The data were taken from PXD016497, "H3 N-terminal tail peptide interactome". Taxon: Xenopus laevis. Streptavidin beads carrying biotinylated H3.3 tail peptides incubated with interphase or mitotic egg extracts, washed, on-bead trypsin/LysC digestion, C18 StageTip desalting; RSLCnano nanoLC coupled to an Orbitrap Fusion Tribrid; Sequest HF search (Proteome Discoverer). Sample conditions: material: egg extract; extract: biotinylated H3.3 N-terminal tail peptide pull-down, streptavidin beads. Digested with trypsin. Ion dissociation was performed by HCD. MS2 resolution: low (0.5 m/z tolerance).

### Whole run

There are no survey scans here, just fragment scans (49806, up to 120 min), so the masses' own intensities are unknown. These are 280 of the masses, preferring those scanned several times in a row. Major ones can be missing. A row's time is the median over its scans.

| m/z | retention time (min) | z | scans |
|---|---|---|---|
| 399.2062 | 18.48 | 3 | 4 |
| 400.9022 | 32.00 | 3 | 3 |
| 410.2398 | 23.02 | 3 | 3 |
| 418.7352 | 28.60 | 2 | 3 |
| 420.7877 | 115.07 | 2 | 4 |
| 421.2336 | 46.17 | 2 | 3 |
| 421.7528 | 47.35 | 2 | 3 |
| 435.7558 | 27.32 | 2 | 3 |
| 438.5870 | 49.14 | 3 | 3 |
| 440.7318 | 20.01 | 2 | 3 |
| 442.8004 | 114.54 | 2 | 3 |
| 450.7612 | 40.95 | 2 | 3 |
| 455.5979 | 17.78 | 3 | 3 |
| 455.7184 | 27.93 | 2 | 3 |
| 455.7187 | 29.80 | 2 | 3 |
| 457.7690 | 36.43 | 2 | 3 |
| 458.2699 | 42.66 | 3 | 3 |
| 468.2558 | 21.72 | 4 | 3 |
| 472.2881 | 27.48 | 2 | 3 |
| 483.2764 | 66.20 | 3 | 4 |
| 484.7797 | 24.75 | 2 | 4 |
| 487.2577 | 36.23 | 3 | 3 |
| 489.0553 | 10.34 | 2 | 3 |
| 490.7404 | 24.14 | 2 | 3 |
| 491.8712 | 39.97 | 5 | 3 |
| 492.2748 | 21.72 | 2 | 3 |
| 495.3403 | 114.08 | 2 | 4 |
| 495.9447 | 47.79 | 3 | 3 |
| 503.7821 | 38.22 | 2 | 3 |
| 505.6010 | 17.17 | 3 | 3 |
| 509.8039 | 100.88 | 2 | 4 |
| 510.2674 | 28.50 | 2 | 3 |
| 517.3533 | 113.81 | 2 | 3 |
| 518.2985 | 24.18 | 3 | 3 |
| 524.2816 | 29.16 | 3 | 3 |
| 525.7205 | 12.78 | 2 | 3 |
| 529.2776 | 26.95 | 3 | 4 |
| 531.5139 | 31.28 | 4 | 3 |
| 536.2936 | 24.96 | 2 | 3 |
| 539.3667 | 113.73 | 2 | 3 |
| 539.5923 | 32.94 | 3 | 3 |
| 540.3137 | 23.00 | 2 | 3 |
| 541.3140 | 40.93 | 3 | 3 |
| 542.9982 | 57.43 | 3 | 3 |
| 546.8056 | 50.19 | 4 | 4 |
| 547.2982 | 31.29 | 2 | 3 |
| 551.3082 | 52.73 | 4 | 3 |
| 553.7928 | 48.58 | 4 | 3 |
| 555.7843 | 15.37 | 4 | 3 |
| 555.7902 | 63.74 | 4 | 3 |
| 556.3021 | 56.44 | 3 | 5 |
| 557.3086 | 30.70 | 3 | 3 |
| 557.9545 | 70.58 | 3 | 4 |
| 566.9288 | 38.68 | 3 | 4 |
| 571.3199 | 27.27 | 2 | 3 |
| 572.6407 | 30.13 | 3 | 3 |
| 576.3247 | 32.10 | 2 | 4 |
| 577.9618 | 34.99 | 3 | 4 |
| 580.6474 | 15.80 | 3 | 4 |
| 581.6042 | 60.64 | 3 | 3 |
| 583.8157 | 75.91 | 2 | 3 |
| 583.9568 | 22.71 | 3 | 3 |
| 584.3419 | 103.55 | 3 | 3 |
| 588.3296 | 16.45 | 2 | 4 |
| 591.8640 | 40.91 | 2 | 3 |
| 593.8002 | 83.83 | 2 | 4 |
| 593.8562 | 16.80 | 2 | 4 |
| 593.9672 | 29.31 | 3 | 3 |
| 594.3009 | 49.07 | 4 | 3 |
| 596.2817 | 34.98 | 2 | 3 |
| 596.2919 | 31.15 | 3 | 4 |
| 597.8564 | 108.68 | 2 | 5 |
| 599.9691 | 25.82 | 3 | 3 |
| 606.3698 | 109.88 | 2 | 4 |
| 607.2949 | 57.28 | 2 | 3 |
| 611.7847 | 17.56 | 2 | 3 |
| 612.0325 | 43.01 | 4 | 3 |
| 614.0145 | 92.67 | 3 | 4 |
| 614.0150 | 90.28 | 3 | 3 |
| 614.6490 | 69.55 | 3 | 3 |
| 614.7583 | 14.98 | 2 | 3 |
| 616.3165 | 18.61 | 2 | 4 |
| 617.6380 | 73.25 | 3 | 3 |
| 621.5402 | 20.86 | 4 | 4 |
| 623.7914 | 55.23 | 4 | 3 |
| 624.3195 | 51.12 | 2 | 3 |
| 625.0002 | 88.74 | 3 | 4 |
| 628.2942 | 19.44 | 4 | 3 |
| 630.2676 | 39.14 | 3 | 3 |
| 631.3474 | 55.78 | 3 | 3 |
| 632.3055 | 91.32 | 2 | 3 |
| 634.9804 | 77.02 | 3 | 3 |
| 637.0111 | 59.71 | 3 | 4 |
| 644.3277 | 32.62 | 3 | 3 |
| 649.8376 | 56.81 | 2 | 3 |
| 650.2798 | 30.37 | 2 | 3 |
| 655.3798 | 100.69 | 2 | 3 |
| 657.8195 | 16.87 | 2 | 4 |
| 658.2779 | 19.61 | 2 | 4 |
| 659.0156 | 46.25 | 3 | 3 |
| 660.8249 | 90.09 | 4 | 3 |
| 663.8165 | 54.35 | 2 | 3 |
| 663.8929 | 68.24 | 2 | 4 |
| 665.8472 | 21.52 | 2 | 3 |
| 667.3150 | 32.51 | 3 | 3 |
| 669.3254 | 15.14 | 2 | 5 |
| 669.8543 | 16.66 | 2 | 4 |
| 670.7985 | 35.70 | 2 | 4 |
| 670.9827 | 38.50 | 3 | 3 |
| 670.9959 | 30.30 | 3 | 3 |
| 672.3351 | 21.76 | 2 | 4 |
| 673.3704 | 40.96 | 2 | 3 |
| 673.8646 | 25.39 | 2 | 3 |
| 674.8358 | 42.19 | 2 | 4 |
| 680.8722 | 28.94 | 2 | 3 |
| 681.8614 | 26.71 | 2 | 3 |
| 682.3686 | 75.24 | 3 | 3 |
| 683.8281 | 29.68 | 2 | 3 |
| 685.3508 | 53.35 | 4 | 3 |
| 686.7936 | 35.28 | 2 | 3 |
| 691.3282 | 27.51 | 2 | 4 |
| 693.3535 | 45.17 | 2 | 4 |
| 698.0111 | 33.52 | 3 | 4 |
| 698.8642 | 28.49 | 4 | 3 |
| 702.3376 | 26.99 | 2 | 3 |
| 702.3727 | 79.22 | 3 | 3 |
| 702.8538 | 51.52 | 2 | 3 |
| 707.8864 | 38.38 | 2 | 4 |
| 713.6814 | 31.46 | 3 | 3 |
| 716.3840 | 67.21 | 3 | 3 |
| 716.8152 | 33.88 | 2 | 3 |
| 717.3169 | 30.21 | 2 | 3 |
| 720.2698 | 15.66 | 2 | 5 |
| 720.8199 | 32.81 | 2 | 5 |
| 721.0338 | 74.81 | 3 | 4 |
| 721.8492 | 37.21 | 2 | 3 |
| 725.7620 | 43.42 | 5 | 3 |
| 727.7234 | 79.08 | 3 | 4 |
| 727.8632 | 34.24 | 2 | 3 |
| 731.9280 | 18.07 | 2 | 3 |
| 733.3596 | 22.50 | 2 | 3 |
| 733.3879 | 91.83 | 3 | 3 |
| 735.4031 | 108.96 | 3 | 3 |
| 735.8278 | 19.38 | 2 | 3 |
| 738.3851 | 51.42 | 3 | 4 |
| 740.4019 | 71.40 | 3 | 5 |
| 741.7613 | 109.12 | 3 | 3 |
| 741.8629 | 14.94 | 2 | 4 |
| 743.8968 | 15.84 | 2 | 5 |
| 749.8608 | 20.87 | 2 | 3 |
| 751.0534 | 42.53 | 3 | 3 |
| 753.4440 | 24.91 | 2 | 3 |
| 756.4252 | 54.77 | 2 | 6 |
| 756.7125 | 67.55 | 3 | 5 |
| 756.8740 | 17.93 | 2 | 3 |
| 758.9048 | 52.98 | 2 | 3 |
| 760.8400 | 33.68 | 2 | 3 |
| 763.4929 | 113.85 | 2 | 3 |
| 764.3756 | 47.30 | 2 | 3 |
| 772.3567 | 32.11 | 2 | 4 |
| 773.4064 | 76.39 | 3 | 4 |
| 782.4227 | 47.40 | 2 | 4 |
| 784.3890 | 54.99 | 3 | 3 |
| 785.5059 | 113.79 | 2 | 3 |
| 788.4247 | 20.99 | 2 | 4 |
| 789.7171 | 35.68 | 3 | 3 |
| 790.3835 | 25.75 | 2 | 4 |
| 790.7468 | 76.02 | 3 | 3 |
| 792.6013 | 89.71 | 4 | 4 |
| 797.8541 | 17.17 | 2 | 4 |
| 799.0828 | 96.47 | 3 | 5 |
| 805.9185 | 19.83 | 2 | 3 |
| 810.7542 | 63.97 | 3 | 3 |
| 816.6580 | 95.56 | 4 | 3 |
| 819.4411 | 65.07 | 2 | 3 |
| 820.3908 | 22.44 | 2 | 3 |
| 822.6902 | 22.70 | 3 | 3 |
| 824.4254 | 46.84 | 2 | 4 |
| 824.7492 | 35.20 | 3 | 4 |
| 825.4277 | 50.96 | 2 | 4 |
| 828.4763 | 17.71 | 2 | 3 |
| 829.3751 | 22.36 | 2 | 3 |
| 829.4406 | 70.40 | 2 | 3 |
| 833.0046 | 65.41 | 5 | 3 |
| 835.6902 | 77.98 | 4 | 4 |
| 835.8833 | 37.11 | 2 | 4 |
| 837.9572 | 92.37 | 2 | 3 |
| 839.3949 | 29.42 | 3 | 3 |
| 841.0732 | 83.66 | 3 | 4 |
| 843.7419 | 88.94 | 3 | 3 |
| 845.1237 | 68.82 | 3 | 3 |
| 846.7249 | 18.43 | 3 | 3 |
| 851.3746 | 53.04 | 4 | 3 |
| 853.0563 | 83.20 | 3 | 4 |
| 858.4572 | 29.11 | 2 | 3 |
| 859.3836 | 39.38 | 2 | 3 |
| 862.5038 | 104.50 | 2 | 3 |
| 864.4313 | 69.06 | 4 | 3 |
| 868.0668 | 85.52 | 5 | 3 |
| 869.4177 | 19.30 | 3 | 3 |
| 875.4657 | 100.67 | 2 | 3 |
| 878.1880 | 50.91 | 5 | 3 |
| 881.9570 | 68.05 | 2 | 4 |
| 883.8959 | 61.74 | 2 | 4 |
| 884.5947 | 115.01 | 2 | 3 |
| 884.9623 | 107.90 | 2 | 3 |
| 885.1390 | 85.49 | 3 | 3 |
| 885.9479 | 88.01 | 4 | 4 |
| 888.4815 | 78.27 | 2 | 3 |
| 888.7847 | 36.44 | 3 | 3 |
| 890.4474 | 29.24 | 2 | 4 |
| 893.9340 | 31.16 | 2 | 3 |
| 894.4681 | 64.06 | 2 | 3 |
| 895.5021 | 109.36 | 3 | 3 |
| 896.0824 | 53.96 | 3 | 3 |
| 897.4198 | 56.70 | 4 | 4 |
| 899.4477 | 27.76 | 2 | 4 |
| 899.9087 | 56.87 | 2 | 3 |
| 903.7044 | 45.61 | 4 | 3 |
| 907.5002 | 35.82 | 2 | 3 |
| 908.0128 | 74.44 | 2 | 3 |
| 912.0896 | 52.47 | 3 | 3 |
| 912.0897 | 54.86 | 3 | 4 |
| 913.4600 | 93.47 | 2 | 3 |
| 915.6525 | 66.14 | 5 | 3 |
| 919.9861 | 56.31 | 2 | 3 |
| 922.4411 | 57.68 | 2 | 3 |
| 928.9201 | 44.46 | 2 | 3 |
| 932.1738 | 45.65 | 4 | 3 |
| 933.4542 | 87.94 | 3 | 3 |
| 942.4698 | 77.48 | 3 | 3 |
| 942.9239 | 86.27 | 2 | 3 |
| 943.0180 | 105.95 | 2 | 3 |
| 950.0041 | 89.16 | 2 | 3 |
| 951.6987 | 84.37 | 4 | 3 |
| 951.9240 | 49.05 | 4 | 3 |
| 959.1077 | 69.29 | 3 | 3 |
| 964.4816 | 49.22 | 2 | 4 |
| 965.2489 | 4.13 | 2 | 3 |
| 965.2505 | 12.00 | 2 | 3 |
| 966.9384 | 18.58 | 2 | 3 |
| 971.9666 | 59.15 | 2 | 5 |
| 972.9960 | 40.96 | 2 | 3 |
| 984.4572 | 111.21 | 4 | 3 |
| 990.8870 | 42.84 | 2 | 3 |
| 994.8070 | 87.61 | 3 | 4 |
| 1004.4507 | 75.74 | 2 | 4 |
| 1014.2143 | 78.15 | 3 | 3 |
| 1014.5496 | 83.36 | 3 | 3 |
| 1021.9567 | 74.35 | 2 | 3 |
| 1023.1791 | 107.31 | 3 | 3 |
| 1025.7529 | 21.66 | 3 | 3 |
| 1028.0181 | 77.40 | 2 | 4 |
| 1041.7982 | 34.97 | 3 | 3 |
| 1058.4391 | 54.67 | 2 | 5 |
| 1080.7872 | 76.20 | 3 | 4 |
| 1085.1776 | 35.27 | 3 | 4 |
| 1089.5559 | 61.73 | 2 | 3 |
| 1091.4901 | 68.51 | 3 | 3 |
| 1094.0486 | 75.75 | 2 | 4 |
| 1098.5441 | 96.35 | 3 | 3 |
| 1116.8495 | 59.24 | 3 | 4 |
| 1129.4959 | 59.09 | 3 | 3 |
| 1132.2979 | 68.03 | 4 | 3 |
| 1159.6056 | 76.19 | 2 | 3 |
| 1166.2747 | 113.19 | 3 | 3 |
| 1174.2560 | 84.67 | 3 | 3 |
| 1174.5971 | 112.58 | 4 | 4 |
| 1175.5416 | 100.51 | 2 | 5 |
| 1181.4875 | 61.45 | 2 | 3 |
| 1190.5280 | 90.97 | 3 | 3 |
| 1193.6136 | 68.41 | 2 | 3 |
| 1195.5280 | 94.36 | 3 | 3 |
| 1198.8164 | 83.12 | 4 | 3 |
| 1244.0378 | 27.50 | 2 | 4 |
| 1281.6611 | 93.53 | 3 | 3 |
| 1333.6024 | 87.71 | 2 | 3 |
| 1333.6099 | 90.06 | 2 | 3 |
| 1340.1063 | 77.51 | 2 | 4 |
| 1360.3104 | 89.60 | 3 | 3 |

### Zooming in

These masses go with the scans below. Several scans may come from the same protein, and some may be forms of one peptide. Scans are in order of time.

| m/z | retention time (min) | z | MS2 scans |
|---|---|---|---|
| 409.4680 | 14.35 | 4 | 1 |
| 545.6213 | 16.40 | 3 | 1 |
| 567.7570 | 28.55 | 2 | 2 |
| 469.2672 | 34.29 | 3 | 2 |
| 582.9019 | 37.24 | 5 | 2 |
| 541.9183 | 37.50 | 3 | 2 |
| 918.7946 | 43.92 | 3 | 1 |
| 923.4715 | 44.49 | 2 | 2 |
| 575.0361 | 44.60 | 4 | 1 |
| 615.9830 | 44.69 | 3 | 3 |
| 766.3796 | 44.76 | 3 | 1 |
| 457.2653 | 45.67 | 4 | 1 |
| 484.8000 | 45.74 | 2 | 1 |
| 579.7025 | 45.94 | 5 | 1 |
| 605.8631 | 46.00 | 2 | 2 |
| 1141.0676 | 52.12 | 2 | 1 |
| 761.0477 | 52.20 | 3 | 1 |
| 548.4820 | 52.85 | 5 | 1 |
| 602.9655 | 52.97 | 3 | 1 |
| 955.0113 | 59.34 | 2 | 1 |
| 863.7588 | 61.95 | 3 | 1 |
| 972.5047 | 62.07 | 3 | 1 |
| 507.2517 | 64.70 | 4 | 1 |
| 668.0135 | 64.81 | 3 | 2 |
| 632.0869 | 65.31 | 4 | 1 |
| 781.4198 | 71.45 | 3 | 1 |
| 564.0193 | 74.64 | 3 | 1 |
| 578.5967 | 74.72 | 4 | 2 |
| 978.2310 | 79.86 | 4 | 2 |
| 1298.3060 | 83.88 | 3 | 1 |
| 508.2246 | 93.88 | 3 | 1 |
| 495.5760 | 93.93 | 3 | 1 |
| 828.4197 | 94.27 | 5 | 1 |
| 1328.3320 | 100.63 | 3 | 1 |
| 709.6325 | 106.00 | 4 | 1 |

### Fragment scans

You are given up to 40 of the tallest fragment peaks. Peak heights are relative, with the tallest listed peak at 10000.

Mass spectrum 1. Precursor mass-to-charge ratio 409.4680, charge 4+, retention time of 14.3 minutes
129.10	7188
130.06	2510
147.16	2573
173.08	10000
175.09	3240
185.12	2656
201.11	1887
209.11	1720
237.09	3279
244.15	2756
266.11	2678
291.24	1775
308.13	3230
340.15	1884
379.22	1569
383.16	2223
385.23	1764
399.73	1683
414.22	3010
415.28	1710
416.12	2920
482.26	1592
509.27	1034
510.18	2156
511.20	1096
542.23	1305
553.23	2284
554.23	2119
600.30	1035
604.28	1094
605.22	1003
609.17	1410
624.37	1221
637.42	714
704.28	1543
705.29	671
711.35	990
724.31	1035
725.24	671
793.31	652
Candidate: TVAVHSDVDSAAVHVK, very high, 99%
Fragment annotation:
y1-H2O: 129.10
y1: 147.16
a2: 173.08
b2: 201.11
a3: 244.15
y3: 383.16
y8++: 414.22
y4: 482.26
b11++: 542.23
y5: 553.23
y6: 624.37
y7: 711.35

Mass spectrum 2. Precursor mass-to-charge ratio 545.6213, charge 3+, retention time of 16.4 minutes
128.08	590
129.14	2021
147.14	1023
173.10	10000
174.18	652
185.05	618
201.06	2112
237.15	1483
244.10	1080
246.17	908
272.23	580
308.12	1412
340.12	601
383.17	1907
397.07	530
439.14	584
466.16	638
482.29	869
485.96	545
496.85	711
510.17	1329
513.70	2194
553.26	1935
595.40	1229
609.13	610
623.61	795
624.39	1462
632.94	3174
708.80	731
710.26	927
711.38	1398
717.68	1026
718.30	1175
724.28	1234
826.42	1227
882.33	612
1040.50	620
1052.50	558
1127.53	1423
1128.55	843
Same neutral mass as scan 1, in a different charge state, but 2 min later. Shared peaks include that scan's b2, y1, y3, y4, y5, y6 and y7.
Candidate: TVAVHSDVDSAAVHVK, very high, 99%
Fragment annotation:
y1-H2O: 129.14
y1: 147.14
a2: 173.10
b2: 201.06
a3: 244.10
y2: 246.17
b3: 272.23
y3: 383.17
y4: 482.29
y5: 553.26
b6: 595.40
y6: 624.39
y12++: 632.94
y14-H2O++: 708.80
b7: 710.26
y7: 711.38
y14++: 718.30
y8: 826.42
y10: 1040.50
y11: 1127.53
y11 13C: 1128.55

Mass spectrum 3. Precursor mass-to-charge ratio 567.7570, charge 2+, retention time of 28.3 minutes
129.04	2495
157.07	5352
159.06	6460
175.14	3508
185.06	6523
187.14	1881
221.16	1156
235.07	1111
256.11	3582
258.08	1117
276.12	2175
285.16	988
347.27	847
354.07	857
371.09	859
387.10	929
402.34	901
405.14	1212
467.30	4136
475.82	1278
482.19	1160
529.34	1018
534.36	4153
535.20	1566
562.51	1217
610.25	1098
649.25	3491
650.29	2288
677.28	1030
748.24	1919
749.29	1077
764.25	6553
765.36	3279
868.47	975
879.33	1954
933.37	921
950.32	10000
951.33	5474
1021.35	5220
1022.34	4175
Candidate: IAWDDEETR, very high, 99%
Fragment annotation:
a2 or y1-H2O: 157.07
imm(W): 159.06
y1: 175.14
b2: 185.06
y2-H2O: 258.08
y2: 276.12
b3: 371.09
y3-H2O: 387.10
y3: 405.14
y7++: 475.82
y4: 534.36
y4 13C: 535.20
y5: 649.25
y6: 764.25
y6 13C: 765.36
y7-NH3: 933.37
y7: 950.32
y7 13C: 951.33
y8: 1021.35
y8 13C: 1022.34

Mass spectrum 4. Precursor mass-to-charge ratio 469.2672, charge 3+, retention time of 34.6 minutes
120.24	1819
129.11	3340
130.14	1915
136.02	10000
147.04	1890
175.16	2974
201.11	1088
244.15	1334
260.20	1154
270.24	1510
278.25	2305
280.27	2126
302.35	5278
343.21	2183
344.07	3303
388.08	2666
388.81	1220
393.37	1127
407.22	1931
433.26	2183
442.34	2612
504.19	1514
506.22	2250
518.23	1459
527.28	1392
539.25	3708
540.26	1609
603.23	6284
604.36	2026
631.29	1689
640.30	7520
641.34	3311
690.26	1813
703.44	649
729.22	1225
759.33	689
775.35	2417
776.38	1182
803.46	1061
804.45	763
Candidate: IAREIGYPVM[Oxidation]IK, very high, 99%
Fragment annotation:
y1-H2O: 129.11
imm(Y): 136.02
y1: 147.04
y2: 260.20
y5++: 302.35
b7-H2O++: 393.37
y3: 407.22
y4: 506.22
y5: 603.23
y5 13C: 604.36
b6: 640.30
b6 13C: 641.34
b7: 803.46

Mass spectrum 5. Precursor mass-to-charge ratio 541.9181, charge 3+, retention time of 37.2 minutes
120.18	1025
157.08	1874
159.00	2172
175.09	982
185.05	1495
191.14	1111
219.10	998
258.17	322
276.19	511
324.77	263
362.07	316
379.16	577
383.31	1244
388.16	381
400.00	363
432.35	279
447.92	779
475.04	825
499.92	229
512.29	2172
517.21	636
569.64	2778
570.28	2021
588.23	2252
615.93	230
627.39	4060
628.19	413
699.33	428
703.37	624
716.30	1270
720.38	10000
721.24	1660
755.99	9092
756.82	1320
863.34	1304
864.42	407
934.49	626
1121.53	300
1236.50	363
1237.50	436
Compared with scan 3, this peptide measures about 489.23 Da heavier. Recurring here: scan 3's b2 and y1. Shifted by that mass, divided by the ion's charge: scan 3's y7++ to 720.38 (y11++ here).
Candidate: IAWDDEETREGFR, very high, 99%
Fragment annotation:
imm(F): 120.18
a2 or y1-H2O: 157.08
imm(W): 159.00
y1: 175.09
b2: 185.05
y3-NH3: 362.07
y3: 379.16
y6++: 383.31
y7++: 447.92
y8++: 512.29
y9++: 569.64
y10++: 627.39
b12-H2O++: 716.30
y11++: 720.38
y12++: 755.99
y9-NH3: 1121.53
y10-NH3: 1236.50

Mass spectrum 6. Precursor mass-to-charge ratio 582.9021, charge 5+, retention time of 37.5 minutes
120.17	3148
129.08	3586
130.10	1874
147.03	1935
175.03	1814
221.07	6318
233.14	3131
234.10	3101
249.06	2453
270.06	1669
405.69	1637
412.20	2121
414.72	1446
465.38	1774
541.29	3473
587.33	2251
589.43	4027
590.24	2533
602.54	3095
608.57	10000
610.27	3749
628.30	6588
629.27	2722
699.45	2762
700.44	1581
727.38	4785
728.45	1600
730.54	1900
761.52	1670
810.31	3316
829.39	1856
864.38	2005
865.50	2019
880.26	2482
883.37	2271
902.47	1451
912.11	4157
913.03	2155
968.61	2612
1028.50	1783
Candidate: RLAAESVTFIGPDTHAIHAM[Oxidation]GDKIESK, high, 90%
Fragment annotation:
imm(F): 120.17
a1 or y1-H2O: 129.08
y1: 147.03
y2: 234.10
b2: 270.06
b4: 412.20
b8++: 414.72
b5: 541.29
y5-NH3: 587.33
y16+++: 589.43
y17+++: 608.57
b6-H2O: 610.27
b6: 628.30
b6 13C: 629.27
b7: 727.38
b7 13C: 728.45
y16++: 883.37
y17++: 912.11
y18++: 968.61

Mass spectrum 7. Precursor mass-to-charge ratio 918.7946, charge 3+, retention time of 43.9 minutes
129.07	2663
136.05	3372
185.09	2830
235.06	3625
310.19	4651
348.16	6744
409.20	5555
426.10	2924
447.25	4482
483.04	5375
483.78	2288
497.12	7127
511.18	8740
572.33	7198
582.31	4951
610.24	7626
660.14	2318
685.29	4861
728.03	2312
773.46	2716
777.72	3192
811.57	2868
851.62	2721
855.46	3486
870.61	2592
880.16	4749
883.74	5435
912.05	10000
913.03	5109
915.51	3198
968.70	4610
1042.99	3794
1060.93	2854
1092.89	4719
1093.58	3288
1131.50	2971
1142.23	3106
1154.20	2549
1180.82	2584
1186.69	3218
Compared with scan 6, the neutral mass is about 156.11 Da lighter. The peaks in common include that scan's y16++, y17++ and y18++.
Candidate: LAAESVTFIGPDTHAIHAM[Oxidation]GDKIESK, high, 90%
Fragment annotation:
y1-H2O: 129.07
b2: 185.09
y14++: 777.72
y24-H2O+++: 851.62
y16++: 883.74
y17++: 912.05
y18++: 968.70
y20++: 1092.89
y10: 1131.50
y21++: 1142.23

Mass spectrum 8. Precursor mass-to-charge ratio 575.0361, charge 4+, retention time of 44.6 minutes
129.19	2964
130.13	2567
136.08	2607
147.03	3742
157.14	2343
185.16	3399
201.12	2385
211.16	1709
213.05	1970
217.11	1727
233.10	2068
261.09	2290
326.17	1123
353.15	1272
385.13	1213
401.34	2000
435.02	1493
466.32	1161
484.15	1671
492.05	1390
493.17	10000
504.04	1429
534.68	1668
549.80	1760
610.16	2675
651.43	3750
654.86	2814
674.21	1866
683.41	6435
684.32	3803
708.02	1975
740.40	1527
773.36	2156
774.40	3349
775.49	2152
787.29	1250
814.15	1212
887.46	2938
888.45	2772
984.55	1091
Compared with scan 7, the neutral mass is about 457.25 Da lighter. Shared peaks include that scan's b2. Shifted by that mass, divided by the ion's charge: scan 7's y10 to 674.21 (y6 here), y16++ to 654.86 (y12++ here), y17++ to 683.41 (y13++ here).
Candidate: LAAESVTFIGPDTHAIHAM[Oxidation]GDK, high, 90%
Fragment annotation:
y1: 147.03
a2: 157.14
b2: 185.16
b4: 385.13
y4: 466.32
b11-H2O++: 534.68
b13++: 651.43
y12++: 654.86
y6: 674.21
y13++: 683.41
y7: 787.29

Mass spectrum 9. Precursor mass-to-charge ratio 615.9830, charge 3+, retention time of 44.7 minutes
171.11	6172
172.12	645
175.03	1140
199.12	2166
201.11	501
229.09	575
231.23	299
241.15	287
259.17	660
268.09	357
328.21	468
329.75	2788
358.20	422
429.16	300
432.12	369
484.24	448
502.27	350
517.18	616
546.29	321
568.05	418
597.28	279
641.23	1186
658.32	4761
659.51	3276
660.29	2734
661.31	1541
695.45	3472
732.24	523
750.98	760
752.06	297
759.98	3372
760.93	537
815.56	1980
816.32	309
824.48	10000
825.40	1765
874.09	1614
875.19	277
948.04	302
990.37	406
Candidate: VVEEAPSTFLDPETRR, very high, 99%
Fragment annotation:
a2: 171.11
y1: 175.03
b2: 199.12
b3: 328.21
y5++: 329.75
a4: 429.16
y3: 432.12
y8++: 517.18
y9++: 568.05
a6: 597.28
y5-NH3: 641.23
y5: 658.32
y12++: 695.45
y13-H2O++: 750.98
y13++: 759.98
y14-H2O++: 815.56
y14++: 824.48
y15++: 874.09

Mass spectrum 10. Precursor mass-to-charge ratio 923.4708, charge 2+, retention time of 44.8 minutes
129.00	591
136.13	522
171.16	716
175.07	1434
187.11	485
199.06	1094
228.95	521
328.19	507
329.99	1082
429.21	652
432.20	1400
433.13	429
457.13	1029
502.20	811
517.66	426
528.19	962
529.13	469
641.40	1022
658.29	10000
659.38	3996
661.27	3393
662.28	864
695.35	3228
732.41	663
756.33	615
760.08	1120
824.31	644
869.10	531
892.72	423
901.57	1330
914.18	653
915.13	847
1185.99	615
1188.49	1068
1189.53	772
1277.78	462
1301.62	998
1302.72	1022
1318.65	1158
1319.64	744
The same neutral mass as scan 9, at another charge and at about the same time. The peaks in common include that scan's b3, y1, y3, y5, y8++, y12++, y13++ and y14++.
Candidate: VVEEAPSTFLDPETRR, very high, 99%
Fragment annotation:
a2: 171.16
y1: 175.07
b2: 199.06
b3: 328.19
a4: 429.21
y3: 432.20
y3 13C: 433.13
b4: 457.13
y8++: 517.66
b5: 528.19
y5: 658.29
y5 13C: 659.38
y12++: 695.35
y6-NH3: 756.33
y13++: 760.08
y14++: 824.31
b11: 1188.49
b11 13C: 1189.53
y11-NH3: 1301.62
y11-NH3 13C: 1302.72
y11: 1318.65
y11 13C: 1319.64

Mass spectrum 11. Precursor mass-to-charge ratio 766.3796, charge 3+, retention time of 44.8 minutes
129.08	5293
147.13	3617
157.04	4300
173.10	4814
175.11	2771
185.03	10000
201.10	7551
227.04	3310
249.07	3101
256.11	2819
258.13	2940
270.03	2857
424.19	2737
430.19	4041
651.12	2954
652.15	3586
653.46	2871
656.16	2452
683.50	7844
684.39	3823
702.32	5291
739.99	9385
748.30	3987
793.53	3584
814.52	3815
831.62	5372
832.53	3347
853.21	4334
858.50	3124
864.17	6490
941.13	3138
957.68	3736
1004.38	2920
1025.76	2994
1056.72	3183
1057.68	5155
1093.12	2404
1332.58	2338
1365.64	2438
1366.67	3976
The same neutral mass as scan 8, in a different charge state and at about the same time. Shared peaks include scan 8's b2, y1 and y13++.
Candidate: LAAESVTFIGPDTHAIHAM[Oxidation]GDK, high, 90%
Fragment annotation:
y1-H2O: 129.08
y1: 147.13
a2: 157.04
b2: 185.03
b3: 256.11
b13++: 652.15
y6-H2O: 656.16
y13++: 683.50
y14++: 739.99
y8: 858.50
y16++: 864.17
y13: 1365.64

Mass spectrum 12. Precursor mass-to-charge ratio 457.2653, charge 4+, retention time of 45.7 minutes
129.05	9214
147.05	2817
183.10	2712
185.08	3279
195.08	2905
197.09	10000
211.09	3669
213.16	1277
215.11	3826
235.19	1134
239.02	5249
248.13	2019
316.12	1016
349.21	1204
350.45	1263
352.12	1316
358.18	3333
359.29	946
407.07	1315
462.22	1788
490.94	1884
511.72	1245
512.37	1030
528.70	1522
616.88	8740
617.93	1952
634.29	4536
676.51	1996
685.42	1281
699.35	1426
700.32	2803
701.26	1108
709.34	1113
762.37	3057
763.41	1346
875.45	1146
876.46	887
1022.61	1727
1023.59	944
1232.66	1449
Candidate: EIITHPLFIKGDITTK, very high, 99%
Fragment annotation:
y1-H2O: 129.05
y1: 147.05
a2: 215.11
y2: 248.13
y3: 349.21
y4: 462.22
y13+++: 490.94
y9++: 511.72
y14+++: 528.70
y11++: 616.88
y6: 634.29
y12-H2O++: 676.51
y12++: 685.42
y7: 762.37
y7 13C: 763.41
y8: 875.45
y9: 1022.61
y9 13C: 1023.59
y11: 1232.66

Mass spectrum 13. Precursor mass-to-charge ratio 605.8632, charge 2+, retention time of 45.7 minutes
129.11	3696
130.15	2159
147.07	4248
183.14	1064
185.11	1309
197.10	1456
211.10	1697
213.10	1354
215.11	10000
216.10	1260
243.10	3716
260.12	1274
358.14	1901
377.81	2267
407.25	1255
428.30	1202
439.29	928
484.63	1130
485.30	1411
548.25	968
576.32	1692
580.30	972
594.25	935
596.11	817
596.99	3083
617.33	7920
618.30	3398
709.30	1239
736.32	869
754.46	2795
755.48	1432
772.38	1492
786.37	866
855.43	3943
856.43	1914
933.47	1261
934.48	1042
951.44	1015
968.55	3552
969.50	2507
Compared with scan 12, this peptide measures about 615.32 Da lighter. Recurring here: scan 12's y1. Shifted by that mass, divided by the ion's charge: scan 12's y8 to 260.12 (y2 here), y9 to 407.25 (y3 here), y11 to 617.33 (y5 here), y12++ to 377.81 (y6++ here).
Candidate: EIITHPLFIK, very high, 99%
Fragment annotation:
y1-H2O: 129.11
y1: 147.07
a2: 215.11
b2: 243.10
y2: 260.12
y6++: 377.81
y3: 407.25
y7++: 428.30
b4-H2O: 439.29
b5-H2O: 576.32
b5: 594.25
precursor-H2O++: 596.99
y5: 617.33
y5 13C: 618.30
y6: 754.46
y6 13C: 755.48
b7-H2O: 786.37
y7: 855.43
y7 13C: 856.43
b8-H2O: 933.47
b8: 951.44
y8: 968.55
y8 13C: 969.50

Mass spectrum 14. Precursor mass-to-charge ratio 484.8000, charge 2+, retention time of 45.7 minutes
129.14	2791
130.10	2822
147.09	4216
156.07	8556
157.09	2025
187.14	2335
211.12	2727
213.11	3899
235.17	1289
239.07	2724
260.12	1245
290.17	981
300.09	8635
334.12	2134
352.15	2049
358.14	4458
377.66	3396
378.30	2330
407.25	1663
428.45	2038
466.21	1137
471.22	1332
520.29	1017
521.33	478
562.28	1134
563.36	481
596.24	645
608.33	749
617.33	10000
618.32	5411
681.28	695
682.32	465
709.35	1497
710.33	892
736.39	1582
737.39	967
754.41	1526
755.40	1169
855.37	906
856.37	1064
Against scan 13, this peptide measures about 242.13 Da lighter. Shared peaks include that scan's y1, y2, y3, y5, y6, y6++, y7 and y7++. Shifted by that mass: that scan's b5 to 352.15 (b3 here), b8 to 709.35 (b6 here).
Candidate: ITHPLFIK, very high, 99%
Fragment annotation:
y1-H2O: 129.14
y1-NH3: 130.10
y1: 147.09
a2: 187.14
y2: 260.12
b3-H2O: 334.12
b3: 352.15
y6++: 377.66
y3: 407.25
y7++: 428.45
y4: 520.29
y4 13C: 521.33
b5: 562.28
b5 13C: 563.36
y5: 617.33
y5 13C: 618.32
a6: 681.28
b6: 709.35
b6 13C: 710.33
y6-H2O: 736.39
y6: 754.41
y7: 855.37

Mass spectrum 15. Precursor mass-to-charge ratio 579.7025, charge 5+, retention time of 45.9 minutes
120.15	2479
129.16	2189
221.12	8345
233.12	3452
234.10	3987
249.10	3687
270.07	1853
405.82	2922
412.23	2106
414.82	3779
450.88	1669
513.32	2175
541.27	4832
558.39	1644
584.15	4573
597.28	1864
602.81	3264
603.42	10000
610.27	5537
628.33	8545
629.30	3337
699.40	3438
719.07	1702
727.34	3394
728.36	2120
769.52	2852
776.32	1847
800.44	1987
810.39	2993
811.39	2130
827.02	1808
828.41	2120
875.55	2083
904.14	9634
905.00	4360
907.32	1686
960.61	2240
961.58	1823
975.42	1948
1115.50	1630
Compared with scan 6, this peptide measures about 16.00 Da lighter. Recurring here: scan 6's b2, b4, b5, b6, b7, b8++ and y2. Shifted by that mass, divided by the ion's charge: scan 6's y16++ to 875.55, y16+++ to 584.15, y17++ to 904.14, y17+++ to 603.42, y18++ to 960.61.
Candidate: RLAAESVTFIGPDTHAIHAMGDKIESK, very high, 99%
Fragment annotation:
imm(F): 120.15
a1 or y1-H2O: 129.16
y2: 234.10
b2: 270.07
b4: 412.23
b8++: 414.82
a5 or y14+++: 513.32
b5: 541.27
y10++: 558.39
y16+++: 584.15
y17+++: 603.42
b6-H2O: 610.27
b6: 628.33
b6 13C: 629.30
y13++: 719.07
b7: 727.34
y14++: 769.52
y7: 776.32
a8: 800.44
b8-H2O: 810.39
y15++: 827.02
b8: 828.41
y16++: 875.55
y17++: 904.14
y8: 907.32
y18++: 960.61
b9: 975.42
y10: 1115.50

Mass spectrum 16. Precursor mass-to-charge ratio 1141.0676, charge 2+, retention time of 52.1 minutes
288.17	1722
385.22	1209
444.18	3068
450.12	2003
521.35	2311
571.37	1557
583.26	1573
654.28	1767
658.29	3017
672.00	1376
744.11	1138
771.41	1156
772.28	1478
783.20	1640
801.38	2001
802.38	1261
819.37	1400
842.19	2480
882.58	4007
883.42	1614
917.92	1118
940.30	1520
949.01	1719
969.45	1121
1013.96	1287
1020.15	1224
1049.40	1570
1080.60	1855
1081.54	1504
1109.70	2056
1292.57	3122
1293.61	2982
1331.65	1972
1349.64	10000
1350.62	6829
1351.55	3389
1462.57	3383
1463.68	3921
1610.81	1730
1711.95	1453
Relative to scan 8, the neutral mass is about 15.99 Da lighter. Recurring here: scan 8's b4. Shifted by that mass: scan 8's y4 to 450.12, y6 to 658.29, y7 to 771.41.
Candidate: LAAESVTFIGPDTHAIHAMGDK, very high, 99%
Fragment annotation:
b4: 385.22
a5: 444.18
y4: 450.12
y5: 521.35
b6: 571.37
b7-H2O: 654.28
y6: 658.29
y7: 771.41
b8-H2O: 801.38
b8-H2O 13C: 802.38
b8: 819.37
y8: 842.19
y18++: 949.01
y19++: 1013.96
y20++: 1049.40
y10: 1080.60
y10 13C: 1081.54
y12: 1292.57
y12 13C: 1293.61
y13-H2O: 1331.65
y13: 1349.64
y13 13C: 1350.62
y14: 1462.57

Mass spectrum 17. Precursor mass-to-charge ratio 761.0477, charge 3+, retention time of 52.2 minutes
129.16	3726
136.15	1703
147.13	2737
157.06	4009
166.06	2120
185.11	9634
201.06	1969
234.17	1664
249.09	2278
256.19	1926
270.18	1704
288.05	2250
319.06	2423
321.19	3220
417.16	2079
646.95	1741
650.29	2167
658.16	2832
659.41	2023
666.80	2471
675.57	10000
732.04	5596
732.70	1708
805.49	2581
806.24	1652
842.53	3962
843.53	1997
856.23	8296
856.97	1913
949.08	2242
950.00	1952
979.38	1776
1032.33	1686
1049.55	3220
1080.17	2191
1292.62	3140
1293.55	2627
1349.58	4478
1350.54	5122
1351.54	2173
Same neutral mass as scan 16, at another charge and at about the same time. Recurring here: scan 16's y6, y8, y12, y13 and y18++.
Candidate: LAAESVTFIGPDTHAIHAMGDK, very high, 99%
Fragment annotation:
y1-H2O: 129.16
y1: 147.13
a2: 157.06
b2: 185.11
b3: 256.19
y3: 319.06
y12++: 646.95
y6: 658.16
y13-NH3++ or y13-H2O++: 666.80
y13++: 675.57
y14++: 732.04
y15++: 805.49
y8: 842.53
y8 13C: 843.53
y16++: 856.23
y18++: 949.08
y9: 979.38
y12: 1292.62
y12 13C: 1293.55
y13: 1349.58

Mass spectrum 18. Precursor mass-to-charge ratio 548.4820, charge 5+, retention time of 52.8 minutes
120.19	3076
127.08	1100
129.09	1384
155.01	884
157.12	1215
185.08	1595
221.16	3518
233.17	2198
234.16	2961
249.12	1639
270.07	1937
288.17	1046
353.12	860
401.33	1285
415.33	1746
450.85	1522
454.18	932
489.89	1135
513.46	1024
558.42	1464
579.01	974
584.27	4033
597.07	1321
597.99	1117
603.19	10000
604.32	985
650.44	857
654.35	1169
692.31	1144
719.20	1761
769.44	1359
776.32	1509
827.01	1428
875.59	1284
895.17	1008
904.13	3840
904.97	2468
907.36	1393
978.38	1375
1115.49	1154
Compared with scan 7, this peptide measures about 15.99 Da lighter. Shared peaks include scan 7's b2. Moved by the same mass, divided by the ion's charge: scan 7's y10 to 1115.49, y14++ to 769.44, y16++ to 875.59, y17++ to 904.13.
Candidate: LAAESVTFIGPDTHAIHAMGDKIESK, very high, 99%
Fragment annotation:
imm(F): 120.19
a2: 157.12
b2: 185.08
y2: 234.16
b5-H2O or y8++: 454.18
y9++: 489.89
y14+++: 513.46
y10++: 558.42
y16+++: 584.27
y17+++: 603.19
y5: 604.32
y12++: 650.44
b7-H2O: 654.35
y6 or y13++: 719.20
y14++: 769.44
y7: 776.32
y15++: 827.01
y16++: 875.59
y17++: 904.13
y8: 907.36
y9: 978.38
y10: 1115.49

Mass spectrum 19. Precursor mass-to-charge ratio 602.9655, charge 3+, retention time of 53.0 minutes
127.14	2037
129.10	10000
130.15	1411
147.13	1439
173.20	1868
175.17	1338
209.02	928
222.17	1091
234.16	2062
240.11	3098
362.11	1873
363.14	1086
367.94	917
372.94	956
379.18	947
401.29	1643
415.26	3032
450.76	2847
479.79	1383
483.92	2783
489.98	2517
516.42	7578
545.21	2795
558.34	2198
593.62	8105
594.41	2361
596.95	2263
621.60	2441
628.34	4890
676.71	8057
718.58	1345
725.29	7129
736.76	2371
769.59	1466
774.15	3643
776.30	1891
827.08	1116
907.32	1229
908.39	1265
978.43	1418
Relative to scan 18, this peptide measures about 931.50 Da lighter. The peaks in common include that scan's y2, y7, y8, y9, y9++, y10++, y14++ and y15++.
Candidate: GPDTHAIHAMGDKIESK, very high, 99%
Fragment annotation:
a2: 127.14
y1-H2O: 129.10
y1: 147.13
y2: 234.16
b8++: 415.26
b9++: 450.76
y13+++: 479.79
y9++: 489.98
b10++: 516.42
b11++: 545.21
y10++: 558.34
precursor-H2O+++: 596.95
y14++: 769.59
y7: 776.30
y15++: 827.08
y8: 907.32
y9: 978.43

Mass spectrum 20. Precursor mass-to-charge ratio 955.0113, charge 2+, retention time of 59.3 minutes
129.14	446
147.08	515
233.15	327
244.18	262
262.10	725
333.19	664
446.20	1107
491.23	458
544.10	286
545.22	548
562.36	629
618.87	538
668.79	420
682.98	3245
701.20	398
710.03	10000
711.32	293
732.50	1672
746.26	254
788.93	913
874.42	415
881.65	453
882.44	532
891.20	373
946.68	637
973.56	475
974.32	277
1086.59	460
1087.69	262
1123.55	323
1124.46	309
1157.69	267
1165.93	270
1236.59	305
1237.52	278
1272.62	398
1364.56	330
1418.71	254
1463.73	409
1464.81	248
Candidate: FIDDPRHIEIQVLADK, very high, 99%
Fragment annotation:
y1-H2O: 129.14
y1: 147.08
a2: 233.15
y2: 262.10
y3: 333.19
y4: 446.20
b4: 491.23
y5: 545.22
b10++: 618.87
b11++: 682.98
y12++: 710.03
b12++: 732.50
b13++: 788.93
y15++: 881.65
b9: 1123.55
b10: 1236.59
b10 13C: 1237.52
b11: 1364.56
y12: 1418.71
b12: 1463.73
b12 13C: 1464.81

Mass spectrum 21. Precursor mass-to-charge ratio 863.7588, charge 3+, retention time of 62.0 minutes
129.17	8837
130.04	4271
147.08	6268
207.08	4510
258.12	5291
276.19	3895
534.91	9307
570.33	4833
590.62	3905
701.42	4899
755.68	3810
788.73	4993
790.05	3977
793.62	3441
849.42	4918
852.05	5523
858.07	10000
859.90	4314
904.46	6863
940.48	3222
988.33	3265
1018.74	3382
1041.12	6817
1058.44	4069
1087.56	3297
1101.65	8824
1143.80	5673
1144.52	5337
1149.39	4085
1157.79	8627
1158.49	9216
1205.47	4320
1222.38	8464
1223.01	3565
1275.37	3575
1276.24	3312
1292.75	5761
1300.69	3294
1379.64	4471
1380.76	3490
Candidate: EGFRFSSQEAASSFGDDRLLIEK, high, 90%
Fragment annotation:
y1: 147.08
y2: 276.19
b9++: 534.91
b10++: 570.33
precursor-H2O+++: 858.07
b18++: 988.33
y9: 1058.44
b21++: 1157.79
y10: 1205.47
b22++: 1222.38
y11: 1292.75
y12: 1379.64
y12 13C: 1380.76

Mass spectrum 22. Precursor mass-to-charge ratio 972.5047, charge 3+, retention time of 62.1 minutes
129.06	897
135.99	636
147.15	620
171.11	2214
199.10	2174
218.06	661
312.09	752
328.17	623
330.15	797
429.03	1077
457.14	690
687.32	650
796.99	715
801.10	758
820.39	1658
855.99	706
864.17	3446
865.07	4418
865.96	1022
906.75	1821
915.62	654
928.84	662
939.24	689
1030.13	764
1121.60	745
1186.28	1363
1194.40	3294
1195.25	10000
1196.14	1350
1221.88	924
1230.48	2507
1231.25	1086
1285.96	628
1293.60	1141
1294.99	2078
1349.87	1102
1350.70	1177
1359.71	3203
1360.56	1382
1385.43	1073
Relative to scan 9, this peptide measures about 1069.57 Da heavier. Shared peaks include scan 9's b2 and b3. Moved by the same mass, divided by the ion's charge: that scan's y5++ to 864.17 (y16++ here), y12++ to 1230.48 (y23++ here), y13++ to 1294.99 (y24++ here).
Candidate: VVEEAPSTFLDPETRRAMGEQAVALAK, high, 90%
Fragment annotation:
y1-H2O: 129.06
y1: 147.15
a2: 171.11
b2: 199.10
y2: 218.06
b3: 328.17
b4: 457.14
y22+++: 796.99
y23+++: 820.39
y16++: 864.17
y25+++: 906.75
y22++: 1194.40
y23++: 1230.48
b24++: 1293.60
y24++: 1294.99
b25++: 1349.87
b26++: 1385.43

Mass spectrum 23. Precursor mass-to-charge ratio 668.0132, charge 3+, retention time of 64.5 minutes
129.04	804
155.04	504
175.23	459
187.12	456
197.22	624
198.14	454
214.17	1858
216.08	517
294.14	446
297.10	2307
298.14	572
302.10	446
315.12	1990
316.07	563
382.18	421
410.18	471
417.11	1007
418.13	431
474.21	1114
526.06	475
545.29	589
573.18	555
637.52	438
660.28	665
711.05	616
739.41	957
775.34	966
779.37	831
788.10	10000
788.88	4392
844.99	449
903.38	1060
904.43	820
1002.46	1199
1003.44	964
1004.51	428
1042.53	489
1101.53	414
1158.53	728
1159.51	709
Candidate: VNTIPGFDGVVKDADEAVR, very high, 99%
Fragment annotation:
b2: 214.17
b3-H2O: 297.10
b3: 315.12
b4-H2O: 410.18
y4: 474.21
y12++: 637.52
y6: 660.28
y13++: 711.05
y14++: 739.41
y7: 775.34
y15-NH3++ or y15-H2O++: 779.37
y15++: 788.10
y8: 903.38
y9: 1002.46
y9 13C: 1003.44
y10: 1101.53
y11: 1158.53

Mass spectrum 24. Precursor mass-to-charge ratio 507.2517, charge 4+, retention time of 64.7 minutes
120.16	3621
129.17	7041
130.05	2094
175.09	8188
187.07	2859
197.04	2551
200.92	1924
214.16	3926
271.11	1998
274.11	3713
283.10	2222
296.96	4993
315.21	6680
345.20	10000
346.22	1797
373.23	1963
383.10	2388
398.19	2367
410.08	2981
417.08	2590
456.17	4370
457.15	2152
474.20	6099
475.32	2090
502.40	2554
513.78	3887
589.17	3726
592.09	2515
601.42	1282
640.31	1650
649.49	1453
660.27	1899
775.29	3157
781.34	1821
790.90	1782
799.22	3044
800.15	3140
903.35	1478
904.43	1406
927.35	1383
Relative to scan 23, this peptide measures about 23.96 Da heavier. Shared peaks include that scan's b2, b3, y4 and y6. Shifted by that mass, divided by the ion's charge: that scan's y7 to 799.22, y8 to 927.35, y12++ to 649.49, y15++ to 800.15.
Candidate: VNTIPGFDGVVKDADEAVR and an aluminium ion in place of three protons (+23.958 Da), position not fixed by the fragments, high, 90%
Fragment annotation:
imm(F): 120.16
y1: 175.09
b2-NH3: 197.04
b2: 214.16
y2: 274.11
b3: 315.21
y3: 345.20
y4: 474.20
y4 13C: 475.32
y9++: 513.78
y5: 589.17
y11++: 592.09
y12-H2O++: 640.31
y12++: 649.49
y6: 660.27
y7-H2O: 781.34
y15-H2O++: 790.90
y7: 799.22
y15++: 800.15
y8: 927.35

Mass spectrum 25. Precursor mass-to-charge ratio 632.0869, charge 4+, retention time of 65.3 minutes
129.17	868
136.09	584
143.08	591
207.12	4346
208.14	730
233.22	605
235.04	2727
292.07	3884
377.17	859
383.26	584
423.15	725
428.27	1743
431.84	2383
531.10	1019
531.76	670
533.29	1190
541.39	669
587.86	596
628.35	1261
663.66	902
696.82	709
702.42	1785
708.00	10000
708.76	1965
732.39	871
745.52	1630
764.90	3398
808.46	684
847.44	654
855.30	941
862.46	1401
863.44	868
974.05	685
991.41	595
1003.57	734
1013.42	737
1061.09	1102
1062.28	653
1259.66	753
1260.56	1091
Candidate: SFGLPSIGRLSQYQEPHSLPGVR, very high, 99%
Fragment annotation:
imm(Y): 136.09
a2: 207.12
b2: 235.04
b3: 292.07
a4: 377.17
y7++: 383.26
y4: 428.27
y8++: 431.84
y5: 541.39
y6: 628.35
y12-H2O++: 696.82
b7: 702.42
y19+++: 708.00
b20+++: 732.39
y20+++ or b21-H2O+++: 745.52
y21+++: 764.90
y8: 862.46
y8 13C: 863.44
y9: 991.41
y18-H2O++: 1003.57
y19++: 1061.09

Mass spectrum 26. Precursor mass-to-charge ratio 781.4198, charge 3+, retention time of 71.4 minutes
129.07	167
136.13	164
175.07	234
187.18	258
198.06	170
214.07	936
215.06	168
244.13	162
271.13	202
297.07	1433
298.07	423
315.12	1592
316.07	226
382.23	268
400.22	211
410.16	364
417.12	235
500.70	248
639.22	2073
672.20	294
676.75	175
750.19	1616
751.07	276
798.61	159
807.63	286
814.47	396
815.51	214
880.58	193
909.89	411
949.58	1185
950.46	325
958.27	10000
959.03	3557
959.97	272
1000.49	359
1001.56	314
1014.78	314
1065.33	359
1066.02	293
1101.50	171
Compared with scan 23, the neutral mass is about 340.22 Da heavier. Recurring here: that scan's b2 and b3. Moved by the same mass, divided by the ion's charge: scan 23's y4 to 814.47 (y7 here), y12++ to 807.63 (y15++ here), y15++ to 958.27 (y18++ here).
Candidate: VNTIPGFDGVVKDADEAVRIAR, very high, 99%
Fragment annotation:
y1: 175.07
b2: 214.07
b3-H2O: 297.07
b3: 315.12
a4: 400.22
b4-H2O: 410.16
y18+++: 639.22
y14++: 750.19
y15++: 807.63
y7: 814.47
y7 13C: 815.51
y18++: 958.27
y19++: 1014.78

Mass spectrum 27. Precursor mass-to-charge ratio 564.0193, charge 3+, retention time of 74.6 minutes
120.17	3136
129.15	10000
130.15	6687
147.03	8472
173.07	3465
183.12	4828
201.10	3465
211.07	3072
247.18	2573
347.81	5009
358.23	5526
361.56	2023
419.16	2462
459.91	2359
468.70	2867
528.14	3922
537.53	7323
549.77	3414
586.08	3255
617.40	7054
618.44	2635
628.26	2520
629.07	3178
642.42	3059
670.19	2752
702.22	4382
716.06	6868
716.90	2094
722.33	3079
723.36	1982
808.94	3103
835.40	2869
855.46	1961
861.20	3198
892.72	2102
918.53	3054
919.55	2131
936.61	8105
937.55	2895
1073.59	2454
Against scan 13, the neutral mass is about 479.32 Da heavier. Recurring here: that scan's y1, y5 and y7. Shifted by that mass: that scan's b2 to 722.33 (b6 here), b5 to 1073.59 (b9 here).
Candidate: PLLREIITHPLFIK, very high, 99%
Fragment annotation:
imm(F): 120.17
y1: 147.03
a2: 183.12
b2: 211.07
y9+++ or b6++: 361.56
y7-H2O++: 419.16
b8-H2O++: 459.91
b8++: 468.70
b9++: 537.53
b10++: 586.08
y5: 617.40
y5 13C: 618.44
b11++: 642.42
b12++: 716.06
b6: 722.33
b7: 835.40
y7: 855.46
b8: 936.61
b8 13C: 937.55
b9: 1073.59

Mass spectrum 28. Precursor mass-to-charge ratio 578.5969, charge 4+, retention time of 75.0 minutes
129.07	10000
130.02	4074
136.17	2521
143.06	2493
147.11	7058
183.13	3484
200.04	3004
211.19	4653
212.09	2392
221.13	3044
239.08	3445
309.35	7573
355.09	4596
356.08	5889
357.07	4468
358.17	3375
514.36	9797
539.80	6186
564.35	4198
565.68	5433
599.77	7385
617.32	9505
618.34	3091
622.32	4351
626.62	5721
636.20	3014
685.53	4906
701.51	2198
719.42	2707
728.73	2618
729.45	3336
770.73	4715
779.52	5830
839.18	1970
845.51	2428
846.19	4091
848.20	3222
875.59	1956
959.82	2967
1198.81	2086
Relative to scan 27, the neutral mass is about 621.32 Da heavier. The peaks in common include that scan's y1 and y5. Shifted by that mass, divided by the ion's charge: scan 27's b8++ to 779.52 (b14++ here), b9++ to 848.20 (b15++ here).
Candidate: GVTHNIPLLREIITHPLFIK, high, 90%
Fragment annotation:
a2 or y1-H2O: 129.07
y1: 147.11
y5++: 309.35
y14+++: 564.35
b15+++: 565.68
y5: 617.32
y5 13C: 618.34
b6: 622.32
y17+++: 685.53
b7-H2O: 701.51
b7: 719.42
b13++: 728.73
b14++: 779.52
b15-H2O++: 839.18
y14++: 845.51
b15++: 848.20

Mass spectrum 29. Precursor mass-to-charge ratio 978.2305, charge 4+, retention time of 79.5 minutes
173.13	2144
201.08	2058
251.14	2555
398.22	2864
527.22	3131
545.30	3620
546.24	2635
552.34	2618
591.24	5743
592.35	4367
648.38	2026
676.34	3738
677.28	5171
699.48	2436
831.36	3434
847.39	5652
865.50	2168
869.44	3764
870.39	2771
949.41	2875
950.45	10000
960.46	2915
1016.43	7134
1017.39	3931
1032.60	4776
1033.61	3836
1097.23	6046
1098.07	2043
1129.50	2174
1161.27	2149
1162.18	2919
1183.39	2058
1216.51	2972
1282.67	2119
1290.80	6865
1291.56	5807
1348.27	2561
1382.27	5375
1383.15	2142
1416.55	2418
Candidate: LSQYQEPHSLPGVRVDSGIQEGSDISIFYDPM[Oxidation]ISK at M+1, high, 85%
Fragment annotation:
a2: 173.13
b2: 201.08
y5: 591.24
y7: 869.44
y8: 1016.43
y8 13C: 1017.39
b19++: 1032.60
y9: 1129.50
b21++: 1161.27
b10: 1183.39
y10: 1216.51
b24++: 1290.80

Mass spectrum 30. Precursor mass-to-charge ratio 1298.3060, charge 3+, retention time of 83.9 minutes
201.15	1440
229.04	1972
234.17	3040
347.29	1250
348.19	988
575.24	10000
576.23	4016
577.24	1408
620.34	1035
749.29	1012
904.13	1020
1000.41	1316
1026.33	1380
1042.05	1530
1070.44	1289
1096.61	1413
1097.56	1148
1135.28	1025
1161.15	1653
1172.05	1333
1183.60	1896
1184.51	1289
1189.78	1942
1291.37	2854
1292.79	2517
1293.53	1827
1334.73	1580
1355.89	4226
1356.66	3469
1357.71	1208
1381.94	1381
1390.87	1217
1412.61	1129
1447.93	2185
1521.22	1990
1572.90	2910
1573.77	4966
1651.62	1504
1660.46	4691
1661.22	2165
Candidate: LSQYQEPHSLPGVRVDSGIQEGSDISIFYDPMISK, high, 90%
Fragment annotation:
b2: 201.15
y2: 234.17
y3: 347.29
y5: 575.24
y5 13C: 576.23
b5: 620.34
b6: 749.29
b16++ or y25+++: 904.13
y8: 1000.41
b9: 1070.44
b20++ or y9-NH3: 1096.61
b21++: 1161.15
b10: 1183.60
b10 13C: 1184.51
b22++: 1189.78
y25++: 1355.89
b26-H2O++: 1381.94
b26++: 1390.87
y26++: 1412.61
b28++: 1521.22
y29++ or y14: 1572.90

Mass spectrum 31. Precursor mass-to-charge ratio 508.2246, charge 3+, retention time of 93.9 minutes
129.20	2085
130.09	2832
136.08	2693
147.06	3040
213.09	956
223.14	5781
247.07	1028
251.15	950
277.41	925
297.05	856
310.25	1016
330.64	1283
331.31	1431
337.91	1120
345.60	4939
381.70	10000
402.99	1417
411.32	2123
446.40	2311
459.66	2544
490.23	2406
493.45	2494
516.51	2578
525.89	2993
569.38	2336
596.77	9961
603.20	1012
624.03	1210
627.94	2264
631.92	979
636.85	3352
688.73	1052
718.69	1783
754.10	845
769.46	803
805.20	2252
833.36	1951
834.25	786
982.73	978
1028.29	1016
Candidate: SYLNMDAIMDAIK with a calcium ion in place of two protons (+37.947 Da) (unlocalised), high, 90%
Fragment annotation:
y1-H2O: 129.20
y1-NH3: 130.09
imm(Y): 136.08
y1: 147.06
a2: 223.14
b2: 251.15
y3: 331.31
y6++: 345.60
b6++ or y7++: 381.70
y4: 446.40
b10++: 596.77
y11-H2O++: 627.94
y11++: 636.85
b12++: 688.73
y12++: 718.69
b7: 833.36
b7 13C: 834.25

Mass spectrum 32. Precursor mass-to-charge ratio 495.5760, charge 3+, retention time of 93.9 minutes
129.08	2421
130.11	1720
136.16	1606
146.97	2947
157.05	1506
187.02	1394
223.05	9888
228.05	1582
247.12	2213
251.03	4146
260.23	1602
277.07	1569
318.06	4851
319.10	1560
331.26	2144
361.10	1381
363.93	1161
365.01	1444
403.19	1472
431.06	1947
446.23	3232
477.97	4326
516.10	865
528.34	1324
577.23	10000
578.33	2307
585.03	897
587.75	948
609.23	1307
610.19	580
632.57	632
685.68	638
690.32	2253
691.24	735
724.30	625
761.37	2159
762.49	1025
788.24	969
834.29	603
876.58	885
Compared with scan 31, the neutral mass is about 37.95 Da lighter. Shared peaks include that scan's b2, y1, y3 and y4.
Candidate: SYLNMDAIMDAIK, very high, 99%
Fragment annotation:
y1-H2O: 129.08
imm(Y): 136.16
y1: 146.97
a2: 223.05
b2: 251.03
y2: 260.23
y3: 331.26
y4: 446.23
b4: 477.97
y5: 577.23
y5 13C: 578.33
b5: 609.23
b5 13C: 610.19
y6: 690.32
y6 13C: 691.24
b6: 724.30
y7: 761.37
y7 13C: 762.49

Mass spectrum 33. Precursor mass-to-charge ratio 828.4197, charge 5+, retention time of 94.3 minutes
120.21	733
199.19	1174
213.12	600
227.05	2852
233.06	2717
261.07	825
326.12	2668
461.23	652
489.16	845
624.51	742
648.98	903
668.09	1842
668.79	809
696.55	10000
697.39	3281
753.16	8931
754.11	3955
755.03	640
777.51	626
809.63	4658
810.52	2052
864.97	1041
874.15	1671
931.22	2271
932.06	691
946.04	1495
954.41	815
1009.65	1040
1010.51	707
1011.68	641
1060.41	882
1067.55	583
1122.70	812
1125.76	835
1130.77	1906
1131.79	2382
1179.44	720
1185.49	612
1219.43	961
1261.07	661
Candidate: FLPEVYPDGFKGHTLSCEEQNELIGSAASIYVALQRR, high, 90%
Fragment annotation:
a2: 233.06
b2: 261.07
y11++: 624.51
y12++: 668.09
y13++: 696.55
y14++: 753.16
y15++: 809.63
y16++: 874.15
y17++: 931.22
y31+++ or b20-H2O++: 1130.77
y22++: 1219.43

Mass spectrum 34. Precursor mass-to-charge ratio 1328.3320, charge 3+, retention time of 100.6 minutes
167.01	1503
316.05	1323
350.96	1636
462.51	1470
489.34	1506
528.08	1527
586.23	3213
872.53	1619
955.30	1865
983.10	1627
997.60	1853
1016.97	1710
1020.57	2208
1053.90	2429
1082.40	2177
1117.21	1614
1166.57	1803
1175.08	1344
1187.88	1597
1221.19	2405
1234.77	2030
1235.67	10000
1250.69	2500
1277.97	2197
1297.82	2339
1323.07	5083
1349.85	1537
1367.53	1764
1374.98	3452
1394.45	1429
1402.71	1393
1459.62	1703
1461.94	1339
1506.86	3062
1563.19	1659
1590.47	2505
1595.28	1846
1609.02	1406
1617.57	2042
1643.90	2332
Candidate: FLPEVYPDGFKGHTLSCEEQNELIGSAASIYVALQR at M+1, low, 60%
Fragment annotation:
y5 or b5: 586.23
y9: 1020.57
y12: 1235.67
b25++: 1402.71
a13: 1459.62
y14: 1461.94
y30++ or b30++: 1617.57

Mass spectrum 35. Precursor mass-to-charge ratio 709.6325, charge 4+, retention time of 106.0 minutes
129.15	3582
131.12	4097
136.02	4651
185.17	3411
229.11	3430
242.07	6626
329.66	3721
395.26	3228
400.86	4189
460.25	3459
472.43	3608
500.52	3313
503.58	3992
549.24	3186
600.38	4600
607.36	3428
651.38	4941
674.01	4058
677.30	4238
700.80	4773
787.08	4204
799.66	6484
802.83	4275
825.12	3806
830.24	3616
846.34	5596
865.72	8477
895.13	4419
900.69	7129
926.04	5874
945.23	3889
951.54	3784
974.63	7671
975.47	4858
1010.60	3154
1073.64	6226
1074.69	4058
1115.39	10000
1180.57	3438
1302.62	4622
Candidate: LQVEHPITECITGLDLVQEMIRVAK, very high, 99%
Fragment annotation:
y1-H2O: 129.15
b2: 242.07
y12+++: 472.43
b5: 607.36
y18+++ or b12-H2O++: 674.01
y14++: 787.08
y7: 846.34
y23+++: 865.72
y16++: 895.13
y8: 974.63
y8 13C: 975.47
y9: 1073.64
y9 13C: 1074.69
y20++: 1115.39

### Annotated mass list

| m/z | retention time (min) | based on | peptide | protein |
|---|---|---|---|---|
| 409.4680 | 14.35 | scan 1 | TVAVHSDVDSAAVHVK | pcca.L |
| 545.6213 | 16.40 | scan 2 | TVAVHSDVDSAAVHVK | pcca.L |
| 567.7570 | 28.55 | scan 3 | IAWDDEETR | pcca.L |
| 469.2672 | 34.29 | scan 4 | IAREIGYPVM[Oxidation]IK | pcca.L |
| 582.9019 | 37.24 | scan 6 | RLAAESVTFIGPDTHAIHAM[Oxidation]GDKIESK | pcca.L |
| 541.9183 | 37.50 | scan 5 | IAWDDEETREGFR | pcca.L |
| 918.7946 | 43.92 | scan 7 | LAAESVTFIGPDTHAIHAM[Oxidation]GDKIESK | pcca.L |
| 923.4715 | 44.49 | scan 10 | VVEEAPSTFLDPETRR | pcca.L |
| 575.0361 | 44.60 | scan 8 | LAAESVTFIGPDTHAIHAM[Oxidation]GDK | pcca.L |
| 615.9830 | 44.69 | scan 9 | VVEEAPSTFLDPETRR | pcca.L |
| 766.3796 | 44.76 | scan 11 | LAAESVTFIGPDTHAIHAM[Oxidation]GDK | pcca.L |
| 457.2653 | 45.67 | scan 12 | EIITHPLFIKGDITTK | pcca.L |
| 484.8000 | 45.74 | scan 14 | ITHPLFIK | pcca.L |
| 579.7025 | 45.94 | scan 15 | RLAAESVTFIGPDTHAIHAMGDKIESK | pcca.L |
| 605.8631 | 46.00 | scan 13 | EIITHPLFIK | pcca.L |
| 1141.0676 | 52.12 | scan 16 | LAAESVTFIGPDTHAIHAMGDK | pcca.L |
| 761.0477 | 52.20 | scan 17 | LAAESVTFIGPDTHAIHAMGDK | pcca.L |
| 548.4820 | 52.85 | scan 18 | LAAESVTFIGPDTHAIHAMGDKIESK | pcca.L |
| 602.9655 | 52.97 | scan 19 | GPDTHAIHAMGDKIESK | pcca.L |
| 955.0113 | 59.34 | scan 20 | FIDDPRHIEIQVLADK | pcca.L |
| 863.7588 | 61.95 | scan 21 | EGFRFSSQEAASSFGDDRLLIEK | pcca.L |
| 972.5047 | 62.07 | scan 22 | VVEEAPSTFLDPETRRAMGEQAVALAK | pcca.L |
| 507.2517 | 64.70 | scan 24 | VNTIPGFDGVVKDADEAVR with an aluminium ion in place of three protons (+23.958 Da); the site is not settled | pcca.L |
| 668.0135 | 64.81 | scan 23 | VNTIPGFDGVVKDADEAVR | pcca.L |
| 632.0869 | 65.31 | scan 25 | SFGLPSIGRLSQYQEPHSLPGVR | pcca.L |
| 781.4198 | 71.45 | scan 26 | VNTIPGFDGVVKDADEAVRIAR | pcca.L |
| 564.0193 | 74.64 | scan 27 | PLLREIITHPLFIK | pcca.L |
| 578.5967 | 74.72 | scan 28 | GVTHNIPLLREIITHPLFIK | pcca.L |
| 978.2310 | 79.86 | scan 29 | LSQYQEPHSLPGVRVDSGIQEGSDISIFYDPM[Oxidation]ISK at M+1 | pcca.L |
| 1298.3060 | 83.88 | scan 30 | LSQYQEPHSLPGVRVDSGIQEGSDISIFYDPMISK | pcca.L |
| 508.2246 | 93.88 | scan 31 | SYLNMDAIMDAIK with a calcium ion in place of two protons (+37.947 Da) (unlocalised) | pcca.L |
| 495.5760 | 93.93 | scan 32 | SYLNMDAIMDAIK | pcca.L |
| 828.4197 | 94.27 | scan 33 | FLPEVYPDGFKGHTLSCEEQNELIGSAASIYVALQRR | pcca.L |
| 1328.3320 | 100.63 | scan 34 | FLPEVYPDGFKGHTLSCEEQNELIGSAASIYVALQR at M+1 (uncertain) | pcca.L, if the peptide is right |
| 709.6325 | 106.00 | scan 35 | LQVEHPITECITGLDLVQEMIRVAK | pcca.L |

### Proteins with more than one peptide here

- Scans 1, 2, 3, 4, 5, 6, 7, 8, 9, 10, 11, 12, 13, 14, 15, 16, 17, 18, 19, 20, 21, 22, 23, 24, 25, 26, 27, 28, 29, 30, 31, 32, 33 and 35: 24 peptides of Propionyl-CoA carboxylase alpha chain, mitochondrial (pcca.L, A0A1L8HH71). These scans cover residues 85-100, 116-128, 151-177, 185-215, 227-274, 295-321, 350-374, 404-447 and 473-535 of its 724 residues. Scan 34 may belong here too.